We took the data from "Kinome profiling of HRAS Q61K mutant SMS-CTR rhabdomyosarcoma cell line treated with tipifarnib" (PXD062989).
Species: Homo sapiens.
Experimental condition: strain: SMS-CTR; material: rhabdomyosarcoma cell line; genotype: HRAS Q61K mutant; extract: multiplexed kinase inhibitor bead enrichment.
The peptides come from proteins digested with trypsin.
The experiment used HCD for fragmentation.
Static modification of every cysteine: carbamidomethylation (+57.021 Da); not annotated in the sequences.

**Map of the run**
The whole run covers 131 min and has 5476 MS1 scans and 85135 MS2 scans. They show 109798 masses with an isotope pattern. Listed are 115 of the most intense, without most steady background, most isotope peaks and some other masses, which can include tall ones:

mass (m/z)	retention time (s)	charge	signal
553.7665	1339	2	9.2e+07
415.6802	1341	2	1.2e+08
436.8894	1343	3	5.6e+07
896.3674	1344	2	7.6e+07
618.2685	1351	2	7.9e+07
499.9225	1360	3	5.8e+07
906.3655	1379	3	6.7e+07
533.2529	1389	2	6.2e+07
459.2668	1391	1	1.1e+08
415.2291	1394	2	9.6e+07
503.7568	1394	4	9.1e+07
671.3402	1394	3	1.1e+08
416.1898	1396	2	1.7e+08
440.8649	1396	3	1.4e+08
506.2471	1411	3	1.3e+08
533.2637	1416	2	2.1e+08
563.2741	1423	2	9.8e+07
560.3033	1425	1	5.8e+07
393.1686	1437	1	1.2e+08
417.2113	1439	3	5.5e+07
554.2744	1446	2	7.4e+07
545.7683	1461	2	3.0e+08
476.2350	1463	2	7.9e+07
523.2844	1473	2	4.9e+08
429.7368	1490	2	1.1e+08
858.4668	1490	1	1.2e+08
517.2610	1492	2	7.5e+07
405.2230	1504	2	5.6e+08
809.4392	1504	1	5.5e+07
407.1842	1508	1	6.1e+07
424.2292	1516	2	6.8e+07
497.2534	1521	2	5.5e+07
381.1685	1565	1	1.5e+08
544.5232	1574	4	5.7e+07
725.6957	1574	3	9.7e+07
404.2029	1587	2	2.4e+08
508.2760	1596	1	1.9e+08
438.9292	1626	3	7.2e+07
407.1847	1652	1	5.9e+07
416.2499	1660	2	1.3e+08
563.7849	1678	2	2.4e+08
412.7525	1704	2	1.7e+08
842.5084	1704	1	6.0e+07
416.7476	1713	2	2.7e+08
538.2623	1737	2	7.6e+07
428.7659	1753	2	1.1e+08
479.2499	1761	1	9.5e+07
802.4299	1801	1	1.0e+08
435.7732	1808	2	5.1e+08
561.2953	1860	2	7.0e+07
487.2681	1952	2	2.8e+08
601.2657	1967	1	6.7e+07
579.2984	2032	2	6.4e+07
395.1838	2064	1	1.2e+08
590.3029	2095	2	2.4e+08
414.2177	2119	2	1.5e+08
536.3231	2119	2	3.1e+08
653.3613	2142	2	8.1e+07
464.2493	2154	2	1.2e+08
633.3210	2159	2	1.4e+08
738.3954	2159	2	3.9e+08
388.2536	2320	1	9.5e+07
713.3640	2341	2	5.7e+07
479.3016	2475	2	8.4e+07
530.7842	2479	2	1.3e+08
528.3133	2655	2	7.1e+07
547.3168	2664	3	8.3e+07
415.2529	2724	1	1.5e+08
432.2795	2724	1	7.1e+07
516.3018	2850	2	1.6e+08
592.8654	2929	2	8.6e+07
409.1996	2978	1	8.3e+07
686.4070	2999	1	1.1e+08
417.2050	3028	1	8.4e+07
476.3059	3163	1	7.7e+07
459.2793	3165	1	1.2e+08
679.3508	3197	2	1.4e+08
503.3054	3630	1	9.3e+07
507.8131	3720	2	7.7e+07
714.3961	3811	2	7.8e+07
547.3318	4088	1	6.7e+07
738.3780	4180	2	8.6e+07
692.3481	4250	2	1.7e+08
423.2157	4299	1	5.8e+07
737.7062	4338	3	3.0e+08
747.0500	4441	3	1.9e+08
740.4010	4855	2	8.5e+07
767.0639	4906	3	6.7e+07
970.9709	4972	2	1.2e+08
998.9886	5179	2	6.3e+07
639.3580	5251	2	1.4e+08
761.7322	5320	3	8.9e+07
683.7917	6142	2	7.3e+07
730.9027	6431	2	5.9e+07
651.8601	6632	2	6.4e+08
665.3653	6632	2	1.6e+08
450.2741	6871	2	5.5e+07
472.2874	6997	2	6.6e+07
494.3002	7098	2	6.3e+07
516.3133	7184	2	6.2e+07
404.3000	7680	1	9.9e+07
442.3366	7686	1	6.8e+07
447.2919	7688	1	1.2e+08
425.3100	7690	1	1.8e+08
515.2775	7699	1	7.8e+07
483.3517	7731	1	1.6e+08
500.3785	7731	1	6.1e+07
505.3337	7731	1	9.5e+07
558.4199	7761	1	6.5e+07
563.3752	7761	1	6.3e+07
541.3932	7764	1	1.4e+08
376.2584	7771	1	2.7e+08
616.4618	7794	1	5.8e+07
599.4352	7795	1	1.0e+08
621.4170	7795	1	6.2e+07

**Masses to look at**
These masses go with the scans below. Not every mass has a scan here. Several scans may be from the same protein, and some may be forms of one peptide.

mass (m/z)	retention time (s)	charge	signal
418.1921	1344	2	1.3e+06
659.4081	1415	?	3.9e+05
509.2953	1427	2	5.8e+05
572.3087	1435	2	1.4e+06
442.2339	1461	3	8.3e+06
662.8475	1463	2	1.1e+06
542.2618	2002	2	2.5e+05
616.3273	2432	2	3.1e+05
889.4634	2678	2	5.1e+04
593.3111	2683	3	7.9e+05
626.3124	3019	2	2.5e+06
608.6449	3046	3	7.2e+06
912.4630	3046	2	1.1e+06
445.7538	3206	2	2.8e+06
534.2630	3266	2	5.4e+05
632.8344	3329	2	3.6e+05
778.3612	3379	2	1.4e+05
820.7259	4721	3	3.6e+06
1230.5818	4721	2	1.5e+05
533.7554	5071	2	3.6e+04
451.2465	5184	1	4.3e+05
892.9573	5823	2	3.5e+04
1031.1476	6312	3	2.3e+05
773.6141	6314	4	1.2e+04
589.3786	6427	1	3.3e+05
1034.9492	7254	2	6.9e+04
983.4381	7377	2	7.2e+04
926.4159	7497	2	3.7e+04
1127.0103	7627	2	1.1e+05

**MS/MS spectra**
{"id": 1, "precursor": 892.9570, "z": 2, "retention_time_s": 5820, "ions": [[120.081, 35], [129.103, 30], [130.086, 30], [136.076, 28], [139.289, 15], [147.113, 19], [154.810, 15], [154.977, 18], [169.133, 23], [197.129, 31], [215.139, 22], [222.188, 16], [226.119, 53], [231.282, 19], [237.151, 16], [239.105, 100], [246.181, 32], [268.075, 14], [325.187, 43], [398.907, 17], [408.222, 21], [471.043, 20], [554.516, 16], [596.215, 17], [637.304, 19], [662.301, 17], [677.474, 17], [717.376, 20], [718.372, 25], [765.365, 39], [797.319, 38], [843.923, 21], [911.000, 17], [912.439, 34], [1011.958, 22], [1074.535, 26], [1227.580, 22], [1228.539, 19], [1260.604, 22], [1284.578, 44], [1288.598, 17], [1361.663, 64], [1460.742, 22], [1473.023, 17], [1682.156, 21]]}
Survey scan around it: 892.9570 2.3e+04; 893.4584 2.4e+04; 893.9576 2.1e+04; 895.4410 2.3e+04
Matched peaks: 147.113 [y(1) +K]; 246.181 [y(2) +V]; 717.376 [y(7)]; 1074.535 [y(10) +EDI]; 1260.604 [y(11) +W]; 1361.663 [y(12) +T]; 1460.742 [y(13) +V]; 197.129 [b(2) +VP]; 325.187 [b(3) +Q]; 129.103 [y(1)-H2O]; 130.086 [y(1)-NH3]; 169.133 [a(2)]
Top candidate: VPQVTWEDIGGLEDVK (0.99)
Source protein: Transitional endoplasmic reticulum ATPase (VCP, P55072)

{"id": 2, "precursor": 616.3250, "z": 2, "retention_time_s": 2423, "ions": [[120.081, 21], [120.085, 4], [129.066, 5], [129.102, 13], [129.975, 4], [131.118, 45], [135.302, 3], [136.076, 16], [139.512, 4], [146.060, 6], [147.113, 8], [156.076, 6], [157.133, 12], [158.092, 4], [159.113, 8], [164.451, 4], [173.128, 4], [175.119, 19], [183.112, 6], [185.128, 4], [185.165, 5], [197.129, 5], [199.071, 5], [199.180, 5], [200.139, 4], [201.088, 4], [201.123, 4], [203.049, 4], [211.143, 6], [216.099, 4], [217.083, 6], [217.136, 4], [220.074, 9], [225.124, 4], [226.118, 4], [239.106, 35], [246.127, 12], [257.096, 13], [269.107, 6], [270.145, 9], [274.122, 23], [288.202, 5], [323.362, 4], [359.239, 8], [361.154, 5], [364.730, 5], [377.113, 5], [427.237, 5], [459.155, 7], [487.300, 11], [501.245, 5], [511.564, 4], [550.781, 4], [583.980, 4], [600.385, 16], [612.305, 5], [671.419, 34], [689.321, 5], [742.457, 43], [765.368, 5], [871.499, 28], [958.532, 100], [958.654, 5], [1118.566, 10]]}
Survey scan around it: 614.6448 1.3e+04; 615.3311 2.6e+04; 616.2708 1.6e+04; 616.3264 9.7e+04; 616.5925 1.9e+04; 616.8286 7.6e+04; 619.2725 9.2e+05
Matched peaks: 175.119 [y(1) +R]; 288.202 [y(2) +I]; 359.239 [y(3) +A]; 487.300 [y(4) +Q]; 600.385 [y(5) +L]; 671.419 [y(6) +A]; 742.457 [y(7) +A]; 871.499 [y(8) +E]; 958.532 [y(9) +S]; 1118.566 [y(10) +C]; 274.122 [b(2) +LC]; 361.154 [b(3) +S]; 158.092 [y(1)-NH3]; 550.781 [y(10)-H2O 2+]; 246.127 [a(2)]; 157.133 [int AL-CO]; 185.128 [int AL]; 199.071 [int SE-H2O]; 201.088 [int EA]; 217.083 [int SE]; 377.113 [int CSE]
Top candidate: LCSEAALQAIR (0.99)
Source protein: Transitional endoplasmic reticulum ATPase (VCP, P55072)

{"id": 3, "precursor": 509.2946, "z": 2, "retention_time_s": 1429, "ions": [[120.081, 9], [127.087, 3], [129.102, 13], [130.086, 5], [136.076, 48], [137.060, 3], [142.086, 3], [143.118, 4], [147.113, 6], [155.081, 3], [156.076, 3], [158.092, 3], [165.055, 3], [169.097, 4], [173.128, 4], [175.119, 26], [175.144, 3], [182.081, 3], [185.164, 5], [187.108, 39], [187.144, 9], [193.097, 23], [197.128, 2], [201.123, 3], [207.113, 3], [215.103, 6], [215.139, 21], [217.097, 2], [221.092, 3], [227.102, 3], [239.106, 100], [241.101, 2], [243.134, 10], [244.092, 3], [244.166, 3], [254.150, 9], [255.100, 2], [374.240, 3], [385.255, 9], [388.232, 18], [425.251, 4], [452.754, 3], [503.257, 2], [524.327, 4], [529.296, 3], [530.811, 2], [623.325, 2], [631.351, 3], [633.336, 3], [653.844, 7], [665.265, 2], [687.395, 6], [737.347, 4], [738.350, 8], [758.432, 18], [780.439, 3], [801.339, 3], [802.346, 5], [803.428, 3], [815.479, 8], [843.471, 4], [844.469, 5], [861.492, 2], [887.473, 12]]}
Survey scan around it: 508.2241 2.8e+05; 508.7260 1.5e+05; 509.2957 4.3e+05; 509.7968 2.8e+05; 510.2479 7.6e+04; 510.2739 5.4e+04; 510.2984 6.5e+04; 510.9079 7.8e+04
Matched peaks: 175.119 [y(1) +R]; 385.255 [y(3) +PI]; 388.232 [y(6) 2+ +AYR]; 452.754 [y(7) 2+ +E]; 243.134 [b(2) +LE]; 633.336 [b(5) +AYR]; 843.471 [b(7) +PI]; 158.092 [y(1)-NH3]; 524.327 [y(4)-NH3]; 687.395 [y(5)-NH3]; 758.432 [y(6)-NH3]; 887.473 [y(7)-NH3]; 215.139 [a(2)]; 815.479 [a(7)]; 136.076 [immonium Y]
Top candidate: LEAYRPIR (0.95)
Source protein: Transitional endoplasmic reticulum ATPase (VCP, P55072)

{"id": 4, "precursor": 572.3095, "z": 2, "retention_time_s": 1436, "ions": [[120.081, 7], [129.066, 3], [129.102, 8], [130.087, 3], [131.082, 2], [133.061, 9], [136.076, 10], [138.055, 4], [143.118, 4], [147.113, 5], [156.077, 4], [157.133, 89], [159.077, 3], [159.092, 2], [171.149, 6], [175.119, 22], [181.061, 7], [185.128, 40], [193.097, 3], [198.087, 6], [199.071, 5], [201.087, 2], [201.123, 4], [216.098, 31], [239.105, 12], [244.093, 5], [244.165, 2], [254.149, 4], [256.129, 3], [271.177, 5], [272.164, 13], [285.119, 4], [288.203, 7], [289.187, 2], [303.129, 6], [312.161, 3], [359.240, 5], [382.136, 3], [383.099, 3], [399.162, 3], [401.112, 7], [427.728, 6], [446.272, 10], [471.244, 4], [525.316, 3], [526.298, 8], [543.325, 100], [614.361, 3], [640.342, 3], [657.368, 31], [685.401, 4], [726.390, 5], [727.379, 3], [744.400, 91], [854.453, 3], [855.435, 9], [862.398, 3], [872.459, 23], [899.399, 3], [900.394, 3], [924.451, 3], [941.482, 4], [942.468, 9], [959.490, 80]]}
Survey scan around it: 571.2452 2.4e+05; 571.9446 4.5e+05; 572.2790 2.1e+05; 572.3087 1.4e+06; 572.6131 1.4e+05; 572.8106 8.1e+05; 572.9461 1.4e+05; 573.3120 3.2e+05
Matched peaks: 175.119 [y(1) +R]; 288.203 [y(2) +L]; 359.240 [y(3) +A]; 446.272 [y(4) +S]; 543.325 [y(5) +P]; 657.368 [y(6) +N]; 744.400 [y(7) +S]; 872.459 [y(8) +Q]; 959.490 [y(9) +S]; 185.128 [b(2) +AL]; 271.177 [y(2)-NH3]; 525.316 [y(5)-H2O]; 526.298 [y(5)-NH3]; 640.342 [y(6)-NH3]; 726.390 [y(7)-H2O]; 727.379 [y(7)-NH3]; 854.453 [y(8)-H2O]; 855.435 [y(8)-NH3]; 427.728 [y(8)-H2O 2+]; 941.482 [y(9)-H2O]; 942.468 [y(9)-NH3]; 471.244 [y(9)-H2O 2+]; 254.149 [b(3)-H2O]; 157.133 [a(2)]; 244.165 [a(3)]; 131.082 [int SA-CO]; 159.077 [int SA]; 198.087 [int SQ-H2O]; 201.123 [int LS]; 216.098 [int SQ]; 256.129 [int PSA]; 285.119 [int SQS-H2O]; 303.129 [int SQS]
Top candidate: ALSQSNPSALR (0.99)
Source protein: Transitional endoplasmic reticulum ATPase (VCP, P55072)

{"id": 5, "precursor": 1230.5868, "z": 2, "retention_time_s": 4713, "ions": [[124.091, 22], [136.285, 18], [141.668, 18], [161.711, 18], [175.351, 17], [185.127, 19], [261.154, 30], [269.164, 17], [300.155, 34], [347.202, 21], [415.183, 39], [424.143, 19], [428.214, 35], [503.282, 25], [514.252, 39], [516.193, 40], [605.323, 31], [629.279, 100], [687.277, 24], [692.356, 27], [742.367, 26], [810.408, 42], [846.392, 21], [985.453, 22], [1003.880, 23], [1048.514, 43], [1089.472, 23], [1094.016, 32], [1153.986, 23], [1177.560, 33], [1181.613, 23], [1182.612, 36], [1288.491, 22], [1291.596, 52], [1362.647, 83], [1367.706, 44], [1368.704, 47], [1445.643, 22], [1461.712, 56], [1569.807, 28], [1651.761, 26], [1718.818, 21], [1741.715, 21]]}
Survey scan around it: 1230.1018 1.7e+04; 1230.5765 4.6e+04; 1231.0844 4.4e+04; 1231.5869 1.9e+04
Matched peaks: 810.408 [y(9)]; 1048.514 [y(11) +TH]; 1177.560 [y(12) +E]; 1291.596 [y(13) +N]; 1362.647 [y(14) +A]; 1461.712 [y(15) +V]; 1718.818 [y(17) +EQ]; 185.127 [b(2) +LA]; 300.155 [b(3) +D]; 415.183 [b(4) +D]; 514.252 [b(5) +V]; 629.279 [b(6) +D]; 742.367 [b(7) +L]; 1094.016 [b(21) 2+]; 428.214 [int EQVA]
Top candidate: LADDVDLEQVANETHGHVGADLAA (0.99)
Source protein: Transitional endoplasmic reticulum ATPase (VCP, P55072)

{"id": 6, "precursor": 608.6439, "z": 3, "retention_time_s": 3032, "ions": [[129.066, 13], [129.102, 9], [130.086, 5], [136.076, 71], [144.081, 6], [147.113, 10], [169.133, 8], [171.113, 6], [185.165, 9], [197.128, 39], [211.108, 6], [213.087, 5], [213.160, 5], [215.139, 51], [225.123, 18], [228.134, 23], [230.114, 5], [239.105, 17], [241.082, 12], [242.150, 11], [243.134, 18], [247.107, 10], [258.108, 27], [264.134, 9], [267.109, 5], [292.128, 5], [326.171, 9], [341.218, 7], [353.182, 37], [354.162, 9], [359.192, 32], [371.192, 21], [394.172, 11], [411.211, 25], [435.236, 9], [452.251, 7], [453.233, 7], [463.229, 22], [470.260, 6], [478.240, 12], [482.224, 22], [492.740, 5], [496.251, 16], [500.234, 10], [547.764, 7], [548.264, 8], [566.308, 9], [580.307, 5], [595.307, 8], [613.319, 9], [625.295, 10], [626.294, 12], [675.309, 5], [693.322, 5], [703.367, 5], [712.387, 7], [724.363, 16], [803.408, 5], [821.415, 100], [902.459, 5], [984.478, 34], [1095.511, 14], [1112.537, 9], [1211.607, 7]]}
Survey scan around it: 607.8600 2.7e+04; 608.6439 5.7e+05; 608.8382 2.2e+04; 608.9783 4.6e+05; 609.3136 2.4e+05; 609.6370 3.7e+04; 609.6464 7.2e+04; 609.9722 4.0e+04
Matched peaks: 147.113 [y(1) +K]; 359.192 [y(3) +PD]; 496.251 [y(4) +H]; 625.295 [y(5) +E]; 724.363 [y(6) +V]; 821.415 [y(7) +P]; 411.211 [y(7) 2+]; 984.478 [y(8) +Y]; 492.740 [y(8) 2+]; 1112.537 [y(9) +Q]; 1211.607 [y(10) +V]; 243.134 [b(2) +EL]; 371.192 [b(3) +Q]; 500.234 [b(4) +E]; 613.319 [b(5) +L]; 712.387 [b(6) +V]; 129.102 [y(1)-H2O]; 130.086 [y(1)-NH3]; 478.240 [y(4)-H2O]; 803.408 [y(7)-H2O]; 1095.511 [y(9)-NH3]; 547.764 [y(9)-H2O 2+]; 548.264 [y(9)-NH3 2+]; 225.123 [b(2)-H2O]; 353.182 [b(3)-H2O]; 354.162 [b(3)-NH3]; 482.224 [b(4)-H2O]; 595.307 [b(5)-H2O]; 215.139 [a(2)]; 169.133 [int PV-CO]; 185.165 [int LV-CO]; 197.128 [int PV]; 213.087 [int PD]; 213.160 [int LV]; 228.134 [int VQ]; 230.114 [int QE-CO]; 242.150 [int LQ]; 258.108 [int QE]; 264.134 [int QY-CO]; 267.109 [int EH]; 292.128 [int QY]; 326.171 [int PVE]; 341.218 [int LVQ]; 463.229 [int PVEH]; 470.260 [int QELV]; 675.309 [int PVEHPD]; 136.076 [immonium Y]
Top candidate: ELQELVQYPVEHPDK (0.99)
Source protein: Transitional endoplasmic reticulum ATPase (VCP, P55072)

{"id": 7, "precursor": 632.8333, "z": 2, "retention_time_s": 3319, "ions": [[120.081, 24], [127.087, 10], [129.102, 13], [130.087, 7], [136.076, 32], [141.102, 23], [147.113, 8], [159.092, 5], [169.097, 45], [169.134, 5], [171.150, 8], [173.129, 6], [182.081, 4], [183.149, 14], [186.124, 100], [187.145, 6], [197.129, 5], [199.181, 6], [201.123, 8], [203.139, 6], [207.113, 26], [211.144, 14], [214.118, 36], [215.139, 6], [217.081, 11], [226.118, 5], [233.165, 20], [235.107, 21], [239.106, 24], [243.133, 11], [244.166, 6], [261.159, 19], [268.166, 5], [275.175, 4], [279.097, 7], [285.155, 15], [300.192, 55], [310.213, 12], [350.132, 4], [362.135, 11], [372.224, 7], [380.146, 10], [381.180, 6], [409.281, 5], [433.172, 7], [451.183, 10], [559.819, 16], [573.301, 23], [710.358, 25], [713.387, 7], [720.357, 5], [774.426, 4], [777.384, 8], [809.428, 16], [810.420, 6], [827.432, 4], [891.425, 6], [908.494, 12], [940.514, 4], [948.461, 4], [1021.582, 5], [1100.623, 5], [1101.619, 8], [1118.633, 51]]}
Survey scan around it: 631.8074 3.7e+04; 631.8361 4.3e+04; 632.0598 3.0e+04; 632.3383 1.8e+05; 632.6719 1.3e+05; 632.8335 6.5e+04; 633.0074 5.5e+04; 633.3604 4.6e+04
Matched peaks: 147.113 [y(1) +K]; 381.180 [y(3) +M[Oxidation]S]; 720.357 [y(6) +PEI]; 777.384 [y(7) +G]; 891.425 [y(8) +N]; 261.159 [b(2) +FL]; 129.102 [y(1)-H2O]; 130.087 [y(1)-NH3]; 713.387 [y(7)-CH4SO]; 940.514 [y(9)-CH4SO]; 233.165 [a(2)]; 120.081 [immonium F]
Top candidate: FLINGPEIM[Oxidation]SK (0.90)
Source protein: Transitional endoplasmic reticulum ATPase (VCP, P55072)

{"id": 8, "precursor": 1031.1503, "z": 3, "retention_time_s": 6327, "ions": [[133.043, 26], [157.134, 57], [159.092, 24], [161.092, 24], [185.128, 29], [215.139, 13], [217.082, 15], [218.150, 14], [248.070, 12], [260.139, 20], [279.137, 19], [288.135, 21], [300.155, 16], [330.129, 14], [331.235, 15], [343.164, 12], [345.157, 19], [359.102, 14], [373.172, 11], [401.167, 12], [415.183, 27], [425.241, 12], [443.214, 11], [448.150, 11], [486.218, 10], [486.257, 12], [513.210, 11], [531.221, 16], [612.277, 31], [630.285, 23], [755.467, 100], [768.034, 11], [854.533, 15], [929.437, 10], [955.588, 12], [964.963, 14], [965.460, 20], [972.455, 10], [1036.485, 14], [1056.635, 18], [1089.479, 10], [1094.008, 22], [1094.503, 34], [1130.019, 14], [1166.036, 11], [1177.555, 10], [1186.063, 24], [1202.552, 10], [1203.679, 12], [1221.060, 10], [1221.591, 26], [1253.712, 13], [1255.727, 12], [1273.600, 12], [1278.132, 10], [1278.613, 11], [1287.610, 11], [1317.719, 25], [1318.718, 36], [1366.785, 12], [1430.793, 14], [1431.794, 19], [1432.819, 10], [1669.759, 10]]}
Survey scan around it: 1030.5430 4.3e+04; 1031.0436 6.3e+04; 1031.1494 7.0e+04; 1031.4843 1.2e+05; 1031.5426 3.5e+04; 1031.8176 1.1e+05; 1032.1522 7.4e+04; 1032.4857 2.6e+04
Compared with scan 5, this peptide measures about 631.27 Da heavier. The peaks in common include scan 5's b(2), b(3), b(4) and b(21) 2+.
Matched peaks: 161.092 [y(2) +AA]; 185.128 [b(2) +LA]; 300.155 [b(3) +D]; 415.183 [b(4) +D]; 972.455 [b(18) 2+]; 1036.485 [b(20) 2+ +GA]; 1094.008 [b(21) 2+ +D]; 1186.063 [b(23) 2+ +LA]; 1221.591 [b(24) 2+ +A]; 1278.132 [b(25) 2+ +L]; 1177.555 [b(23)-NH3 2+]; 157.134 [a(2)]; 330.129 [int DDV]; 343.164 [int VGAD]; 345.157 [int ALC]; 401.167 [int ADDV]; 443.214 [int DVDL]; 448.150 [int CSEA]; 486.218 [int DLEQ]; 133.043 [immonium C(cam)]; 1094.503 [b(21) 2+ 13C]
Top candidate: LADDVDLEQVANETHGHVGADLAALCSEAA (0.90)
Source protein: Transitional endoplasmic reticulum ATPase (VCP, P55072)

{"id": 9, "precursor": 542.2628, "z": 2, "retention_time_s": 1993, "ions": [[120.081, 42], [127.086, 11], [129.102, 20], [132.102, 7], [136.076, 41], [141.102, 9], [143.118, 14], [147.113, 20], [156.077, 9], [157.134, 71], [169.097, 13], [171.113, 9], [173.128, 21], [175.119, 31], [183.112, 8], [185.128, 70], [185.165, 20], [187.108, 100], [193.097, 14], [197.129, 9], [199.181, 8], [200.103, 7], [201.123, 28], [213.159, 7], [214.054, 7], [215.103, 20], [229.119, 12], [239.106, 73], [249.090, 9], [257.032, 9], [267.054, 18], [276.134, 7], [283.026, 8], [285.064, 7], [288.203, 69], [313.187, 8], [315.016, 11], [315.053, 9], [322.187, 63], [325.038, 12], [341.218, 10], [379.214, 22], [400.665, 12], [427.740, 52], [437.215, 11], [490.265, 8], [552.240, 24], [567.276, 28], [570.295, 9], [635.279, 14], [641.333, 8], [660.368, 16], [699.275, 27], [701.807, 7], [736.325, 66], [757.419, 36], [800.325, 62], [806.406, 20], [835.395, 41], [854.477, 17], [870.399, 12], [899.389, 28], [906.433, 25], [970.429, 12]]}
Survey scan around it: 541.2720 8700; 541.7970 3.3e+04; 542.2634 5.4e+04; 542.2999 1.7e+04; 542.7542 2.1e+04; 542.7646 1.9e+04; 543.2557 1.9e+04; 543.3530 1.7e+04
Matched peaks: 175.119 [y(1) +R]; 322.187 [y(2) +F]; 437.215 [y(3) +D]; 552.240 [y(4) +D]; 699.275 [y(5) +M[Oxidation]]; 800.325 [y(6) +T]; 400.665 [y(6) 2+]; 899.389 [y(7) +V]; 970.429 [y(8) +A]; 185.128 [b(2) +LA]; 635.279 [y(5)-CH4SO]; 736.325 [y(6)-CH4SO]; 835.395 [y(7)-CH4SO]; 906.433 [y(8)-CH4SO]; 157.134 [a(2)]; 120.081 [immonium F]
Top candidate: LAVTM[Oxidation]DDFR (0.99)
Source protein: Transitional endoplasmic reticulum ATPase (VCP, P55072)

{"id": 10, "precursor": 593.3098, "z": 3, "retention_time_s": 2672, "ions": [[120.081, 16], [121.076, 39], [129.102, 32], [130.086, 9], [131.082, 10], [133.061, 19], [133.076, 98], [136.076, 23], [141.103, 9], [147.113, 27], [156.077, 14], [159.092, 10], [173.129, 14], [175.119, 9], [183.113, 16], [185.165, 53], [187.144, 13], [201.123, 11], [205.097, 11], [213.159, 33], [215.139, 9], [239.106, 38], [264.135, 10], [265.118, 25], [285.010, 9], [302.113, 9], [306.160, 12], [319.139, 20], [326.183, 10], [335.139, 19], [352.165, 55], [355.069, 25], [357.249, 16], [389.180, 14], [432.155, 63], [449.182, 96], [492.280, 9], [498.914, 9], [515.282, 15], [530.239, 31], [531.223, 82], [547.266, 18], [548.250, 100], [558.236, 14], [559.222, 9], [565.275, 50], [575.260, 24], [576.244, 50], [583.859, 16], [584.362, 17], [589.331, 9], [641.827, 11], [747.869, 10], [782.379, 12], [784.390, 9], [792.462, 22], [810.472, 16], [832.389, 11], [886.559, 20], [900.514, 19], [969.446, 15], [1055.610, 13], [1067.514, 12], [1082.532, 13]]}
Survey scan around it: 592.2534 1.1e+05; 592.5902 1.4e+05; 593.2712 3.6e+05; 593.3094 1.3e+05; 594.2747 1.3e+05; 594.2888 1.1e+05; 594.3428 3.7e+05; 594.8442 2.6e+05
Matched peaks: 147.113 [y(1) +K]; 357.249 [y(3) +PI]; 832.389 [y(7)]; 969.446 [y(8) +H]; 1082.532 [y(9) +I]; 641.827 [y(11) 2+ +TV]; 747.869 [y(13) 2+ +PD]; 498.914 [y(13) 3+]; 213.159 [b(2) +IV]; 129.102 [y(1)-H2O]; 130.086 [y(1)-NH3]; 185.165 [a(2)]
Top candidate: IVAPDTVIHCEGEPIK (0.90)
Source protein: Transitional endoplasmic reticulum ATPase (VCP, P55072)

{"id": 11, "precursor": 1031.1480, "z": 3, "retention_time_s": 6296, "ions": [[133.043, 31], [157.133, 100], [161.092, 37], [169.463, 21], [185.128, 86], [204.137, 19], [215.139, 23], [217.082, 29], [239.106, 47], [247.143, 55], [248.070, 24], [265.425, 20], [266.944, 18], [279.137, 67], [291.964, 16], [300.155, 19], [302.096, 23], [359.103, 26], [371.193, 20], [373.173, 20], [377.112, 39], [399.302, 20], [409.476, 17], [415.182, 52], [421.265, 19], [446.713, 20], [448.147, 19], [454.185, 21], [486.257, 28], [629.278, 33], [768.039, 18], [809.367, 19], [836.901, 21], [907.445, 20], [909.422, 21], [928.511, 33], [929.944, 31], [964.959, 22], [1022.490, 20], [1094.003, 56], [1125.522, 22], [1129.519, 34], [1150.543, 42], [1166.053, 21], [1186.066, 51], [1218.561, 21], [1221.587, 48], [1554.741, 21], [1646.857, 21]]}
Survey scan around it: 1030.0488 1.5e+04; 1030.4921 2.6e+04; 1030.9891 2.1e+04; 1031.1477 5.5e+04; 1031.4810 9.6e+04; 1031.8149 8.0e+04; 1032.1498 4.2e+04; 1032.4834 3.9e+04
The same precursor as scan 8. Shared peaks include that scan's b(2), b(3), b(4), b(21) 2+, b(23) 2+, b(24) 2+ and y(2).
Matched peaks: 161.092 [y(2) +AA]; 185.128 [b(2) +LA]; 300.155 [b(3) +D]; 415.182 [b(4) +D]; 629.278 [b(6) +VD]; 1094.003 [b(21) 2+]; 1150.543 [b(22) 2+ +L]; 1186.066 [b(23) 2+ +A]; 1221.587 [b(24) 2+ +A]; 157.133 [a(2)]; 302.096 [int ADD]; 359.103 [int CSE-H2O]; 371.193 [int LEQ]; 377.112 [int CSE]; 448.147 [int CSEA]; 133.043 [immonium C(cam)]
Top candidate: LADDVDLEQVANETHGHVGADLAALCSEAA (0.90)
Source protein: Transitional endoplasmic reticulum ATPase (VCP, P55072)

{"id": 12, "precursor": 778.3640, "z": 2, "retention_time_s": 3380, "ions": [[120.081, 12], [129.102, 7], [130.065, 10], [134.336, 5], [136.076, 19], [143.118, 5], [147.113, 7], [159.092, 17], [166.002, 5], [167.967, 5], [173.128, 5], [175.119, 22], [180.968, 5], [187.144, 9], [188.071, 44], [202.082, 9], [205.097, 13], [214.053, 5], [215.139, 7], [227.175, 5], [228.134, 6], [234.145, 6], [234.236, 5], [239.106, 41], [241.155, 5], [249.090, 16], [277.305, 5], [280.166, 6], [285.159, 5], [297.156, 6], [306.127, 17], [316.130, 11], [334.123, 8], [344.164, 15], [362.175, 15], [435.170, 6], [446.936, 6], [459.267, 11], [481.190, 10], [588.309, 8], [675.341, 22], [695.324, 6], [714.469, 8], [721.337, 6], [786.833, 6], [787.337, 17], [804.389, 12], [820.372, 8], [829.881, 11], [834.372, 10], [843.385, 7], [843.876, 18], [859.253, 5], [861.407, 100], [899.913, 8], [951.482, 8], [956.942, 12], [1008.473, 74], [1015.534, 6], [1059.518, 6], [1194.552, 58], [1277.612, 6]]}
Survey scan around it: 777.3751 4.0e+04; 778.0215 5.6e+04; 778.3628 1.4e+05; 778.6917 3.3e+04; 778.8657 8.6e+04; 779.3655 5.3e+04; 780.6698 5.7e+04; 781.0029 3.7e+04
Matched peaks: 175.119 [y(1) +R]; 459.267 [y(4) +ANV]; 588.309 [y(5) +E]; 675.341 [y(6) +S]; 804.389 [y(7) +E]; 861.407 [y(8) +G]; 1008.473 [y(9) +F]; 1194.552 [y(10) +W]; 215.139 [b(2) +LT]; 362.175 [b(3) +M[Oxidation]]; 695.324 [b(5) +WF]; 344.164 [b(3)-H2O]; 187.144 [a(2)]; 205.097 [int FG]; 249.090 [int TM[Oxidation]]; 306.127 [int M[Oxidation]W-CO]; 334.123 [int M[Oxidation]W]; 435.170 [int TM[Oxidation]W]; 481.190 [int M[Oxidation]WF]; 120.081 [immonium F]; 159.092 [immonium W]
Top candidate: LTM[Oxidation]WFGESEANVR (0.99)
Source protein: Transitional endoplasmic reticulum ATPase (VCP, P55072)

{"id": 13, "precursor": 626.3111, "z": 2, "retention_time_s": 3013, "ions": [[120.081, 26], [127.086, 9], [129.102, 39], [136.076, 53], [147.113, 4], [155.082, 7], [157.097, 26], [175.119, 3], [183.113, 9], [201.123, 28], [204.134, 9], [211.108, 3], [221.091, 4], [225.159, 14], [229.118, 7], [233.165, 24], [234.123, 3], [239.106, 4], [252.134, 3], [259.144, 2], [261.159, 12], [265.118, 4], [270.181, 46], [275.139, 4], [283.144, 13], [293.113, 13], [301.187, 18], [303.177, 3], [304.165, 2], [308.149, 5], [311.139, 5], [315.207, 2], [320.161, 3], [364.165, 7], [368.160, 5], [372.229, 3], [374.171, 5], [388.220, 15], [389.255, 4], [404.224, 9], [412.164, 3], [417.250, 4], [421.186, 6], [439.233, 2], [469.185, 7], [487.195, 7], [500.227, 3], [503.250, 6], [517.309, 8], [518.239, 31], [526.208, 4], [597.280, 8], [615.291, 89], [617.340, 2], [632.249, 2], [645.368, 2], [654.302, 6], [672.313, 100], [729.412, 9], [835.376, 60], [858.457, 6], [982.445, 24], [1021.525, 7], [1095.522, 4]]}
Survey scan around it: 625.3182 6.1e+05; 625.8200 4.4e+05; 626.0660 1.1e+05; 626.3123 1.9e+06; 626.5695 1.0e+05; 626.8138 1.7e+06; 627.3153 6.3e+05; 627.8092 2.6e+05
Matched peaks: 147.113 [y(1) +K]; 204.134 [y(2) +G]; 364.165 [y(3) +C]; 421.186 [y(4) +G]; 518.239 [y(5) +P]; 615.291 [y(6) +P]; 308.149 [y(6) 2+]; 672.313 [y(7) +G]; 835.376 [y(8) +Y]; 982.445 [y(9) +F]; 1095.522 [y(10) +L]; 157.097 [b(2) +GV]; 270.181 [b(3) +L]; 417.250 [b(4) +F]; 129.102 [a(2)]; 389.255 [a(4)]; 127.086 [int GP-CO]; 155.082 [int GP]; 221.091 [int YG]; 233.165 [int LF-CO]; 252.134 [int GPP]; 261.159 [int LF]; 283.144 [int FY-CO]; 311.139 [int FY]; 368.160 [int FYG]; 412.164 [int PPGC]; 469.185 [int PPGCG]; 120.081 [immonium F]; 136.076 [immonium Y]
Top candidate: GVLFYGPPGCGK (0.99)
Source protein: Transitional endoplasmic reticulum ATPase (VCP, P55072)
Probably co-isolated: EVYELLDSPGK [z=2] - 229.118 [b(2)]; 301.187 [y(3)]; 388.220 [y(4)]; 729.412 [y(7)]; 858.457 [y(8)]; 1021.525 [y(9)]

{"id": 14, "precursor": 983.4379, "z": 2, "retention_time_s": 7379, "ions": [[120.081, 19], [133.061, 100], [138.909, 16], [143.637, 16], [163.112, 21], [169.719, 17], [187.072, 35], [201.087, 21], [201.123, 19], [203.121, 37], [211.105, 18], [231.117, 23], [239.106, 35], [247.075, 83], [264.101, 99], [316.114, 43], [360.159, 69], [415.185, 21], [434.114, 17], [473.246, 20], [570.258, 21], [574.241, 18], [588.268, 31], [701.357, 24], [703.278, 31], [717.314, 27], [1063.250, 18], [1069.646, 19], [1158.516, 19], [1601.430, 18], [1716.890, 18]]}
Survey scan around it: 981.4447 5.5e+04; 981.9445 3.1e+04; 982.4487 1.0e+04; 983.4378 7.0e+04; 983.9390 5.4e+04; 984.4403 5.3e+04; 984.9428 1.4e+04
Matched peaks: 133.061 [y(1) +N]; 264.101 [y(2) +M]; 247.075 [b(2) +MD]; 360.159 [b(3) +L]; 473.246 [b(4) +I]; 588.268 [b(5) +D]; 701.357 [b(6) +L]; 570.258 [b(5)-H2O]; 187.072 [int DA]; 201.087 [int AE]; 203.121 [int VM-CO]; 231.117 [int VM]; 316.114 [int DAE]; 415.185 [int DAEV]
Top candidate: MDLIDLEDETIDAEVMN (0.90)
Source protein: Transitional endoplasmic reticulum ATPase (VCP, P55072)

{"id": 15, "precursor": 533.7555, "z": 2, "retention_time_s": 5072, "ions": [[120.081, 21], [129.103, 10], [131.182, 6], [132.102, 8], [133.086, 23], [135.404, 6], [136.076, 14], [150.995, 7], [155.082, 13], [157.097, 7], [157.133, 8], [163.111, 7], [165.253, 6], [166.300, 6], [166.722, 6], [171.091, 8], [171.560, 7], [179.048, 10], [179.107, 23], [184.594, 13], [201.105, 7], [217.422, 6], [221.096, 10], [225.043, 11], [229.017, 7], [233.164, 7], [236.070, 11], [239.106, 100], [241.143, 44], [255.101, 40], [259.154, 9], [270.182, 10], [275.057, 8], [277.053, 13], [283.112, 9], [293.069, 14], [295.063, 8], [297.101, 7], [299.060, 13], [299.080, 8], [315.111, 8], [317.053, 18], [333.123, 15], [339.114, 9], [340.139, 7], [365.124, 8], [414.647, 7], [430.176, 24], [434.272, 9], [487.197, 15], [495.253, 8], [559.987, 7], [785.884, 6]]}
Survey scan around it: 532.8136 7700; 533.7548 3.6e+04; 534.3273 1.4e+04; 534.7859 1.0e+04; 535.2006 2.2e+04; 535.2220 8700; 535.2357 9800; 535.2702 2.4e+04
Relative to scan 13, this peptide measures about 185.11 Da lighter. Recurring here: scan 13's b(2) and b(3). Shifted by that mass: scan 13's y(3) to 179.048 (y(1) here), y(4) to 236.070 (y(2) here), y(5) to 333.123 (y(3) here), y(6) to 430.176 (y(4) here), y(7) to 487.197 (y(5) here).
Matched peaks: 179.048 [y(1) +C]; 236.070 [y(2) +G]; 333.123 [y(3) +P]; 430.176 [y(4) +P]; 487.197 [y(5) +G]; 157.097 [b(2) +GV]; 270.182 [b(3) +L]; 315.111 [y(3)-H2O]; 129.103 [a(2)]; 120.081 [immonium F]; 136.076 [immonium Y]
Top candidate: GVLFYGPPGC (0.99)
Source protein: Transitional endoplasmic reticulum ATPase (VCP, P55072)

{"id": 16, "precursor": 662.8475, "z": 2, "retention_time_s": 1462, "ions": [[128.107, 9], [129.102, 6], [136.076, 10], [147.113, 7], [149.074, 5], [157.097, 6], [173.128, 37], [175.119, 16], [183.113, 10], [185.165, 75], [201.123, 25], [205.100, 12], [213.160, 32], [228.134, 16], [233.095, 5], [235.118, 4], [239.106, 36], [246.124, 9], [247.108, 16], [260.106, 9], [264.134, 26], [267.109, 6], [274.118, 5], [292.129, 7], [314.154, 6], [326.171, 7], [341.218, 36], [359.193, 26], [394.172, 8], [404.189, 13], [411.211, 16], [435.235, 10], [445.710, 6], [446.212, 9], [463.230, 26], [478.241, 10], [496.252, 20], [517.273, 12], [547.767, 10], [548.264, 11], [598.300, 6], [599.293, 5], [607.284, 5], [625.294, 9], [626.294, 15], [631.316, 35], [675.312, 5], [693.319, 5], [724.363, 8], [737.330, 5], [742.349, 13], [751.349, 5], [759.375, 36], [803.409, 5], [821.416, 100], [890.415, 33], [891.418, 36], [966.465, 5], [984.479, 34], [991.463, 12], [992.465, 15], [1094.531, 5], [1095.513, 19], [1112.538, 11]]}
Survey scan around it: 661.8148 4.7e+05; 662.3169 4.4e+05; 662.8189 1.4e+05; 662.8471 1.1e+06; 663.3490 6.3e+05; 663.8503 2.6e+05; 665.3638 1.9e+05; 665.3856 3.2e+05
Compared with scan 6, the neutral mass is about 499.23 Da lighter. Shared peaks include scan 6's y(3), y(4), y(5), y(6), y(7), y(7) 2+, y(8) and y(9). Moved by the same mass: scan 6's b(6) to 213.160 (b(2) here).
Matched peaks: 147.113 [y(1) +K]; 359.193 [y(3) +PD]; 496.252 [y(4) +H]; 625.294 [y(5) +E]; 724.363 [y(6) +V]; 821.416 [y(7) +P]; 411.211 [y(7) 2+]; 984.479 [y(8) +Y]; 1112.538 [y(9) +Q]; 213.160 [b(2) +LV]; 341.218 [b(3) +Q]; 129.102 [y(1)-H2O]; 478.241 [y(4)-H2O]; 607.284 [y(5)-H2O]; 803.409 [y(7)-H2O]; 966.465 [y(8)-H2O]; 1094.531 [y(9)-H2O]; 1095.513 [y(9)-NH3]; 547.767 [y(9)-H2O 2+]; 548.264 [y(9)-NH3 2+]; 185.165 [a(2)]; 228.134 [int VQ]; 235.118 [int HP]; 264.134 [int QY-CO]; 267.109 [int EH]; 292.129 [int QY]; 326.171 [int PVE]; 463.230 [int PVEH]; 675.312 [int PVEHPD]; 136.076 [immonium Y]
Top candidate: LVQYPVEHPDK (0.99)
Source protein: Transitional endoplasmic reticulum ATPase (VCP, P55072)

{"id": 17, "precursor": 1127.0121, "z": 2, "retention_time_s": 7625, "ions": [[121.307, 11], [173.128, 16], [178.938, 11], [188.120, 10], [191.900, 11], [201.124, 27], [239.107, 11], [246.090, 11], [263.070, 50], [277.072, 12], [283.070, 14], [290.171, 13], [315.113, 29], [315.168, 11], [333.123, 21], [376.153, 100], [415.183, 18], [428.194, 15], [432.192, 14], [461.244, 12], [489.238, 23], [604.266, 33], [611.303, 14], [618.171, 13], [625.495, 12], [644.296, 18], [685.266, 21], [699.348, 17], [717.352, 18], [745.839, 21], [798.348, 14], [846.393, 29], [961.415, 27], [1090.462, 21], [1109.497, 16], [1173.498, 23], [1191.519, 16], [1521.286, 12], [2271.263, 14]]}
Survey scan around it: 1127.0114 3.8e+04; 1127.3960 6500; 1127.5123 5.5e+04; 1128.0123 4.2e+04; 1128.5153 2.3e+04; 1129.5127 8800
Matched peaks: 290.171 [y(3) +SLA]; 263.070 [b(2) +M[Oxidation]D]; 376.153 [b(3) +L]; 489.238 [b(4) +I]; 604.266 [b(5) +D]; 717.352 [b(6) +L]; 846.393 [b(7) +E]; 961.415 [b(8) +D]; 1090.462 [b(9) +E]; 1191.519 [b(10) +T]; 1173.498 [b(10)-H2O]; 461.244 [a(4)]; 173.128 [int SL-CO]; 201.124 [int SL]; 246.090 [int MN]; 315.113 [int MNS-H2O]; 315.168 [int NSL]; 333.123 [int MNS]; 415.183 [int DAEV]; 432.192 [int VMNS]
Top candidate: M[Oxidation]DLIDLEDETIDAEVMNSLA (0.99)
Source protein: Transitional endoplasmic reticulum ATPase (VCP, P55072)

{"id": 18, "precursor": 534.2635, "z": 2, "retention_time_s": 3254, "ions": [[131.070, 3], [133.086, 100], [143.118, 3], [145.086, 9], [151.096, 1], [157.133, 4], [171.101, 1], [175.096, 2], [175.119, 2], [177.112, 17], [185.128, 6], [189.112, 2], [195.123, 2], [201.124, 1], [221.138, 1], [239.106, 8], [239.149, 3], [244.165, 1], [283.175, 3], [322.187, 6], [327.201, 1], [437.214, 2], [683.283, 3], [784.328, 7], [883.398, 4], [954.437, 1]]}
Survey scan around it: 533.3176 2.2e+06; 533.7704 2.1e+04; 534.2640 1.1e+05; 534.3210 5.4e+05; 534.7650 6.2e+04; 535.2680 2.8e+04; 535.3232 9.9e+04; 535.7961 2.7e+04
Relative to scan 9, the neutral mass is about 16.00 Da lighter. Shared peaks include that scan's b(2), y(1), y(2) and y(3). Moved by the same mass: that scan's y(5) to 683.283, y(6) to 784.328, y(7) to 883.398, y(8) to 954.437.
Matched peaks: 175.119 [y(1) +R]; 322.187 [y(2) +F]; 437.214 [y(3) +D]; 683.283 [y(5) +MD]; 784.328 [y(6) +T]; 883.398 [y(7) +V]; 954.437 [y(8) +A]; 185.128 [b(2) +LA]; 157.133 [a(2)]
Top candidate: LAVTMDDFR (0.99)
Source protein: Transitional endoplasmic reticulum ATPase (VCP, P55072)

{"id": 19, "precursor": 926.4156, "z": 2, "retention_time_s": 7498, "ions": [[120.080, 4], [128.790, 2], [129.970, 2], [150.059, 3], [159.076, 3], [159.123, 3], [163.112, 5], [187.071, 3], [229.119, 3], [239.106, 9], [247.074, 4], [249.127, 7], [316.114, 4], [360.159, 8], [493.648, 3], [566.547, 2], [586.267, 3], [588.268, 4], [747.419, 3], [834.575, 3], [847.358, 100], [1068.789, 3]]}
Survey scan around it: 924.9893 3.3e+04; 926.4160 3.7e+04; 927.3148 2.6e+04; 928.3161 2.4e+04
Compared with scan 14, this peptide measures about 114.04 Da lighter. Recurring here: that scan's b(2), b(3) and b(5). Moved by the same mass: that scan's y(2) to 150.059 (y(1) here).
Matched peaks: 150.059 [y(1) +M]; 249.127 [y(2) +V]; 247.074 [b(2) +MD]; 360.159 [b(3) +L]; 588.268 [b(5) +ID]
Top candidate: MDLIDLEDETIDAEVM (0.90)
Source protein: Transitional endoplasmic reticulum ATPase (VCP, P55072)

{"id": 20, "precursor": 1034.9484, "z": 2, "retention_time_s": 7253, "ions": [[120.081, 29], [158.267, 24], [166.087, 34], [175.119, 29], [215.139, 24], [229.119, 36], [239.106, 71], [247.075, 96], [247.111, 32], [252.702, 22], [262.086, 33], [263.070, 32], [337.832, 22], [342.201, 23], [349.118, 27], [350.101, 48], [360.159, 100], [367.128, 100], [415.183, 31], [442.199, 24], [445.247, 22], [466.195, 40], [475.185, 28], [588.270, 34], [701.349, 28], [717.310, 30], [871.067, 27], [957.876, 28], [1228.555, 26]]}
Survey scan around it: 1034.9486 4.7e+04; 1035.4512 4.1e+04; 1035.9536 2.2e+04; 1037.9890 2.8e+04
Relative to scan 14, the neutral mass is about 103.02 Da heavier. Recurring here: scan 14's b(2), b(3), b(5) and b(6). Shifted by that mass: scan 14's y(2) to 367.128 (y(3) here).
Matched peaks: 367.128 [y(3) +M[Oxidation]NS]; 466.195 [y(4) +V]; 247.075 [b(2) +MD]; 360.159 [b(3) +L]; 588.270 [b(5) +ID]; 701.349 [b(6) +L]; 349.118 [y(3)-H2O]; 350.101 [y(3)-NH3]; 215.139 [int TI]; 229.119 [int DL]; 247.111 [int VM[Oxidation]]; 262.086 [int M[Oxidation]N]; 342.201 [int DLI]; 415.183 [int DAEV]
Top candidate: MDLIDLEDETIDAEVM[Oxidation]NS (0.90)
Source protein: Transitional endoplasmic reticulum ATPase (VCP, P55072)

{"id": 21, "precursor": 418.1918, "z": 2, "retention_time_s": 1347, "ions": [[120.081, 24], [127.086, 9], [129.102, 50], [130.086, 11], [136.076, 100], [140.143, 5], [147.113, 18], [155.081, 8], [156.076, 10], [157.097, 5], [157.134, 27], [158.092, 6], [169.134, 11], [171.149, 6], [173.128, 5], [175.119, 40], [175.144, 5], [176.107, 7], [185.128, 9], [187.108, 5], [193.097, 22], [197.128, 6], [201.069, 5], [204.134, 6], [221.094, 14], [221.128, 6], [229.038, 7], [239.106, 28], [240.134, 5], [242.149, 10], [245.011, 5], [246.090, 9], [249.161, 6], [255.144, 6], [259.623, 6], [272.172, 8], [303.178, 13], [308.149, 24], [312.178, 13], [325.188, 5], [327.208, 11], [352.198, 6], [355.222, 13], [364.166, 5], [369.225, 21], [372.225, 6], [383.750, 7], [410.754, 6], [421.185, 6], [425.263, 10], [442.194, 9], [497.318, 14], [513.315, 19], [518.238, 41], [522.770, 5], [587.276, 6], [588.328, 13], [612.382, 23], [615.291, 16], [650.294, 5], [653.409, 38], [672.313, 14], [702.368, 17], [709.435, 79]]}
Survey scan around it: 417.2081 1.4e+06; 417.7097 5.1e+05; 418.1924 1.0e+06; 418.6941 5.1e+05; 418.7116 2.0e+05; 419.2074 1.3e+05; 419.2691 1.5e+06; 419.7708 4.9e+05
Compared with scan 13, the neutral mass is about 416.24 Da lighter. Recurring here: that scan's y(1), y(2), y(3), y(4), y(5), y(6), y(6) 2+ and y(7).
Matched peaks: 147.113 [y(1) +K]; 204.134 [y(2) +G]; 364.166 [y(3) +C]; 421.185 [y(4) +G]; 518.238 [y(5) +P]; 259.623 [y(5) 2+]; 615.291 [y(6) +P]; 308.149 [y(6) 2+]; 672.313 [y(7) +G]; 221.094 [b(2) +YG]; 129.102 [y(1)-H2O]; 130.086 [y(1)-NH3]; 187.108 [y(2)-NH3]; 193.097 [a(2)]; 136.076 [immonium Y]
Top candidate: YGPPGCGK (0.99)
Source protein: Transitional endoplasmic reticulum ATPase (VCP, P55072) (or a close relative)

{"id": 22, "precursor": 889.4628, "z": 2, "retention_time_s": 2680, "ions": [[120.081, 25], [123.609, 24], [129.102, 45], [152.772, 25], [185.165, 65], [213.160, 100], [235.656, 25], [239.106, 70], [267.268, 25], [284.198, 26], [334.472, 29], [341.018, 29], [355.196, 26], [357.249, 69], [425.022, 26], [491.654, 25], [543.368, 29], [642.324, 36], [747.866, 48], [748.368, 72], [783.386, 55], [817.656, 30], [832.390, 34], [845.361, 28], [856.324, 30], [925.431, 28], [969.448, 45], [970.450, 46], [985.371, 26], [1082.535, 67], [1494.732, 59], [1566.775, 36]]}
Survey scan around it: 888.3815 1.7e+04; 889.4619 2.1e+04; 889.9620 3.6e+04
The same neutral mass as scan 10, in a different charge state and at about the same time. Recurring here: scan 10's b(2), y(3), y(7), y(8), y(9) and y(13) 2+.
Matched peaks: 357.249 [y(3) +PIK]; 832.390 [y(7)]; 969.448 [y(8) +H]; 1082.535 [y(9) +I]; 1494.732 [y(13)]; 747.866 [y(13) 2+]; 783.386 [y(14) 2+ +A]; 213.160 [b(2) +IV]; 284.198 [b(3) +A]; 129.102 [y(1)-H2O]; 185.165 [a(2)]; 748.368 [y(13) 2+ 13C]; 970.450 [y(8) 13C]
Top candidate: IVAPDTVIHCEGEPIK (0.90)
Source protein: Transitional endoplasmic reticulum ATPase (VCP, P55072)

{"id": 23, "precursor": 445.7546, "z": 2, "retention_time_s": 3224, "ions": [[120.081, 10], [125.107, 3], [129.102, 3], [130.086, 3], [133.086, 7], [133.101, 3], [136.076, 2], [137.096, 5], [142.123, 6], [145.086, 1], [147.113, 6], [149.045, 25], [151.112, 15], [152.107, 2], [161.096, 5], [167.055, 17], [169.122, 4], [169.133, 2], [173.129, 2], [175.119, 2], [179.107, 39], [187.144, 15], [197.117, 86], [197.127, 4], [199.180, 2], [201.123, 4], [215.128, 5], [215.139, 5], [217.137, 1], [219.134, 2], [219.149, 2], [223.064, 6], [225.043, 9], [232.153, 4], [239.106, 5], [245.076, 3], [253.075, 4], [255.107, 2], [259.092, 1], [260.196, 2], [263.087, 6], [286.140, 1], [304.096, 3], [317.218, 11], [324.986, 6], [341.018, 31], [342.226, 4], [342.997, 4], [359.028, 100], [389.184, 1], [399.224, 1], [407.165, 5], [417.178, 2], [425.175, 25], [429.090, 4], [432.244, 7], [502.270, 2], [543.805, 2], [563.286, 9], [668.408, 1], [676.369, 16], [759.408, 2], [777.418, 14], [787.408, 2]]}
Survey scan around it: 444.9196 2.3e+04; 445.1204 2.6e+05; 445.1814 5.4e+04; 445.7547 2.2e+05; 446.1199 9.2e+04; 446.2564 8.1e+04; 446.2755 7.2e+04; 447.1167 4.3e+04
Matched peaks: 147.113 [y(1) +K]; 260.196 [y(2) +L]; 317.218 [y(3) +G]; 432.244 [y(4) +D]; 563.286 [y(5) +M]; 676.369 [y(6) +L]; 777.418 [y(7) +T]; 215.139 [b(2) +LT]; 129.102 [y(1)-H2O]; 130.086 [y(1)-NH3]; 759.408 [y(7)-H2O]; 197.127 [b(2)-H2O]; 187.144 [a(2)]
Top candidate: LTLMDGLK (0.99)
Source protein: Transitional endoplasmic reticulum ATPase (VCP, P55072)

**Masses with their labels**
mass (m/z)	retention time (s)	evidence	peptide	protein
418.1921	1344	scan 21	YGPPGCGK	VCP (or a close relative)
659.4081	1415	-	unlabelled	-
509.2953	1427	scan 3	LEAYRPIR	VCP
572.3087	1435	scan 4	ALSQSNPSALR	VCP
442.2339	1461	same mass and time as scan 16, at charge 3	LVQYPVEHPDK	VCP
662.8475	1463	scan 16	LVQYPVEHPDK	VCP
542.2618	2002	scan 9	LAVTM[Oxidation]DDFR	VCP
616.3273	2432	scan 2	LCSEAALQAIR	VCP
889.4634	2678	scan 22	IVAPDTVIHCEGEPIK	VCP
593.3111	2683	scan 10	IVAPDTVIHCEGEPIK	VCP
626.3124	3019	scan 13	GVLFYGPPGCGK	VCP
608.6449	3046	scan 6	ELQELVQYPVEHPDK	VCP
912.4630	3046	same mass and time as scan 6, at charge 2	ELQELVQYPVEHPDK	VCP
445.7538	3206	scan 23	LTLMDGLK	VCP
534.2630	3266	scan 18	LAVTMDDFR	VCP
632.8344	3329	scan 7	FLINGPEIM[Oxidation]SK	VCP
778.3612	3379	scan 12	LTM[Oxidation]WFGESEANVR	VCP
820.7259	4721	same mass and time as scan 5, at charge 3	LADDVDLEQVANETHGHVGADLAA	VCP
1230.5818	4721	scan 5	LADDVDLEQVANETHGHVGADLAA	VCP
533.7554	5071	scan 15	GVLFYGPPGC	VCP
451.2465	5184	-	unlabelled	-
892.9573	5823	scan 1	VPQVTWEDIGGLEDVK	VCP
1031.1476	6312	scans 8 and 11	LADDVDLEQVANETHGHVGADLAALCSEAA	VCP
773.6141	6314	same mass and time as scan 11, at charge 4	LADDVDLEQVANETHGHVGADLAALCSEAA	VCP
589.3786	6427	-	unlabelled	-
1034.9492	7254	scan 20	MDLIDLEDETIDAEVM[Oxidation]NS	VCP
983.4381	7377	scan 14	MDLIDLEDETIDAEVMN	VCP
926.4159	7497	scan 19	MDLIDLEDETIDAEVM	VCP
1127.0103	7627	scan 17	M[Oxidation]DLIDLEDETIDAEVMNSLA	VCP

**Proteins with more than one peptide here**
- Scans 1, 2, 3, 4, 5, 6, 7, 8, 9, 10, 11, 12, 13, 14, 15, 16, 17, 18, 19, 20, 21, 22 and 23: 20 peptides of Transitional endoplasmic reticulum ATPase (VCP, P55072). These scans cover residues 140-147, 175-190, 267-277, 329-336, 390-424, 427-453, 455-465, 471-486, 488-502, 513-524 and 548-560 of its 806 residues. 1 of the peptides could also come from a close relative.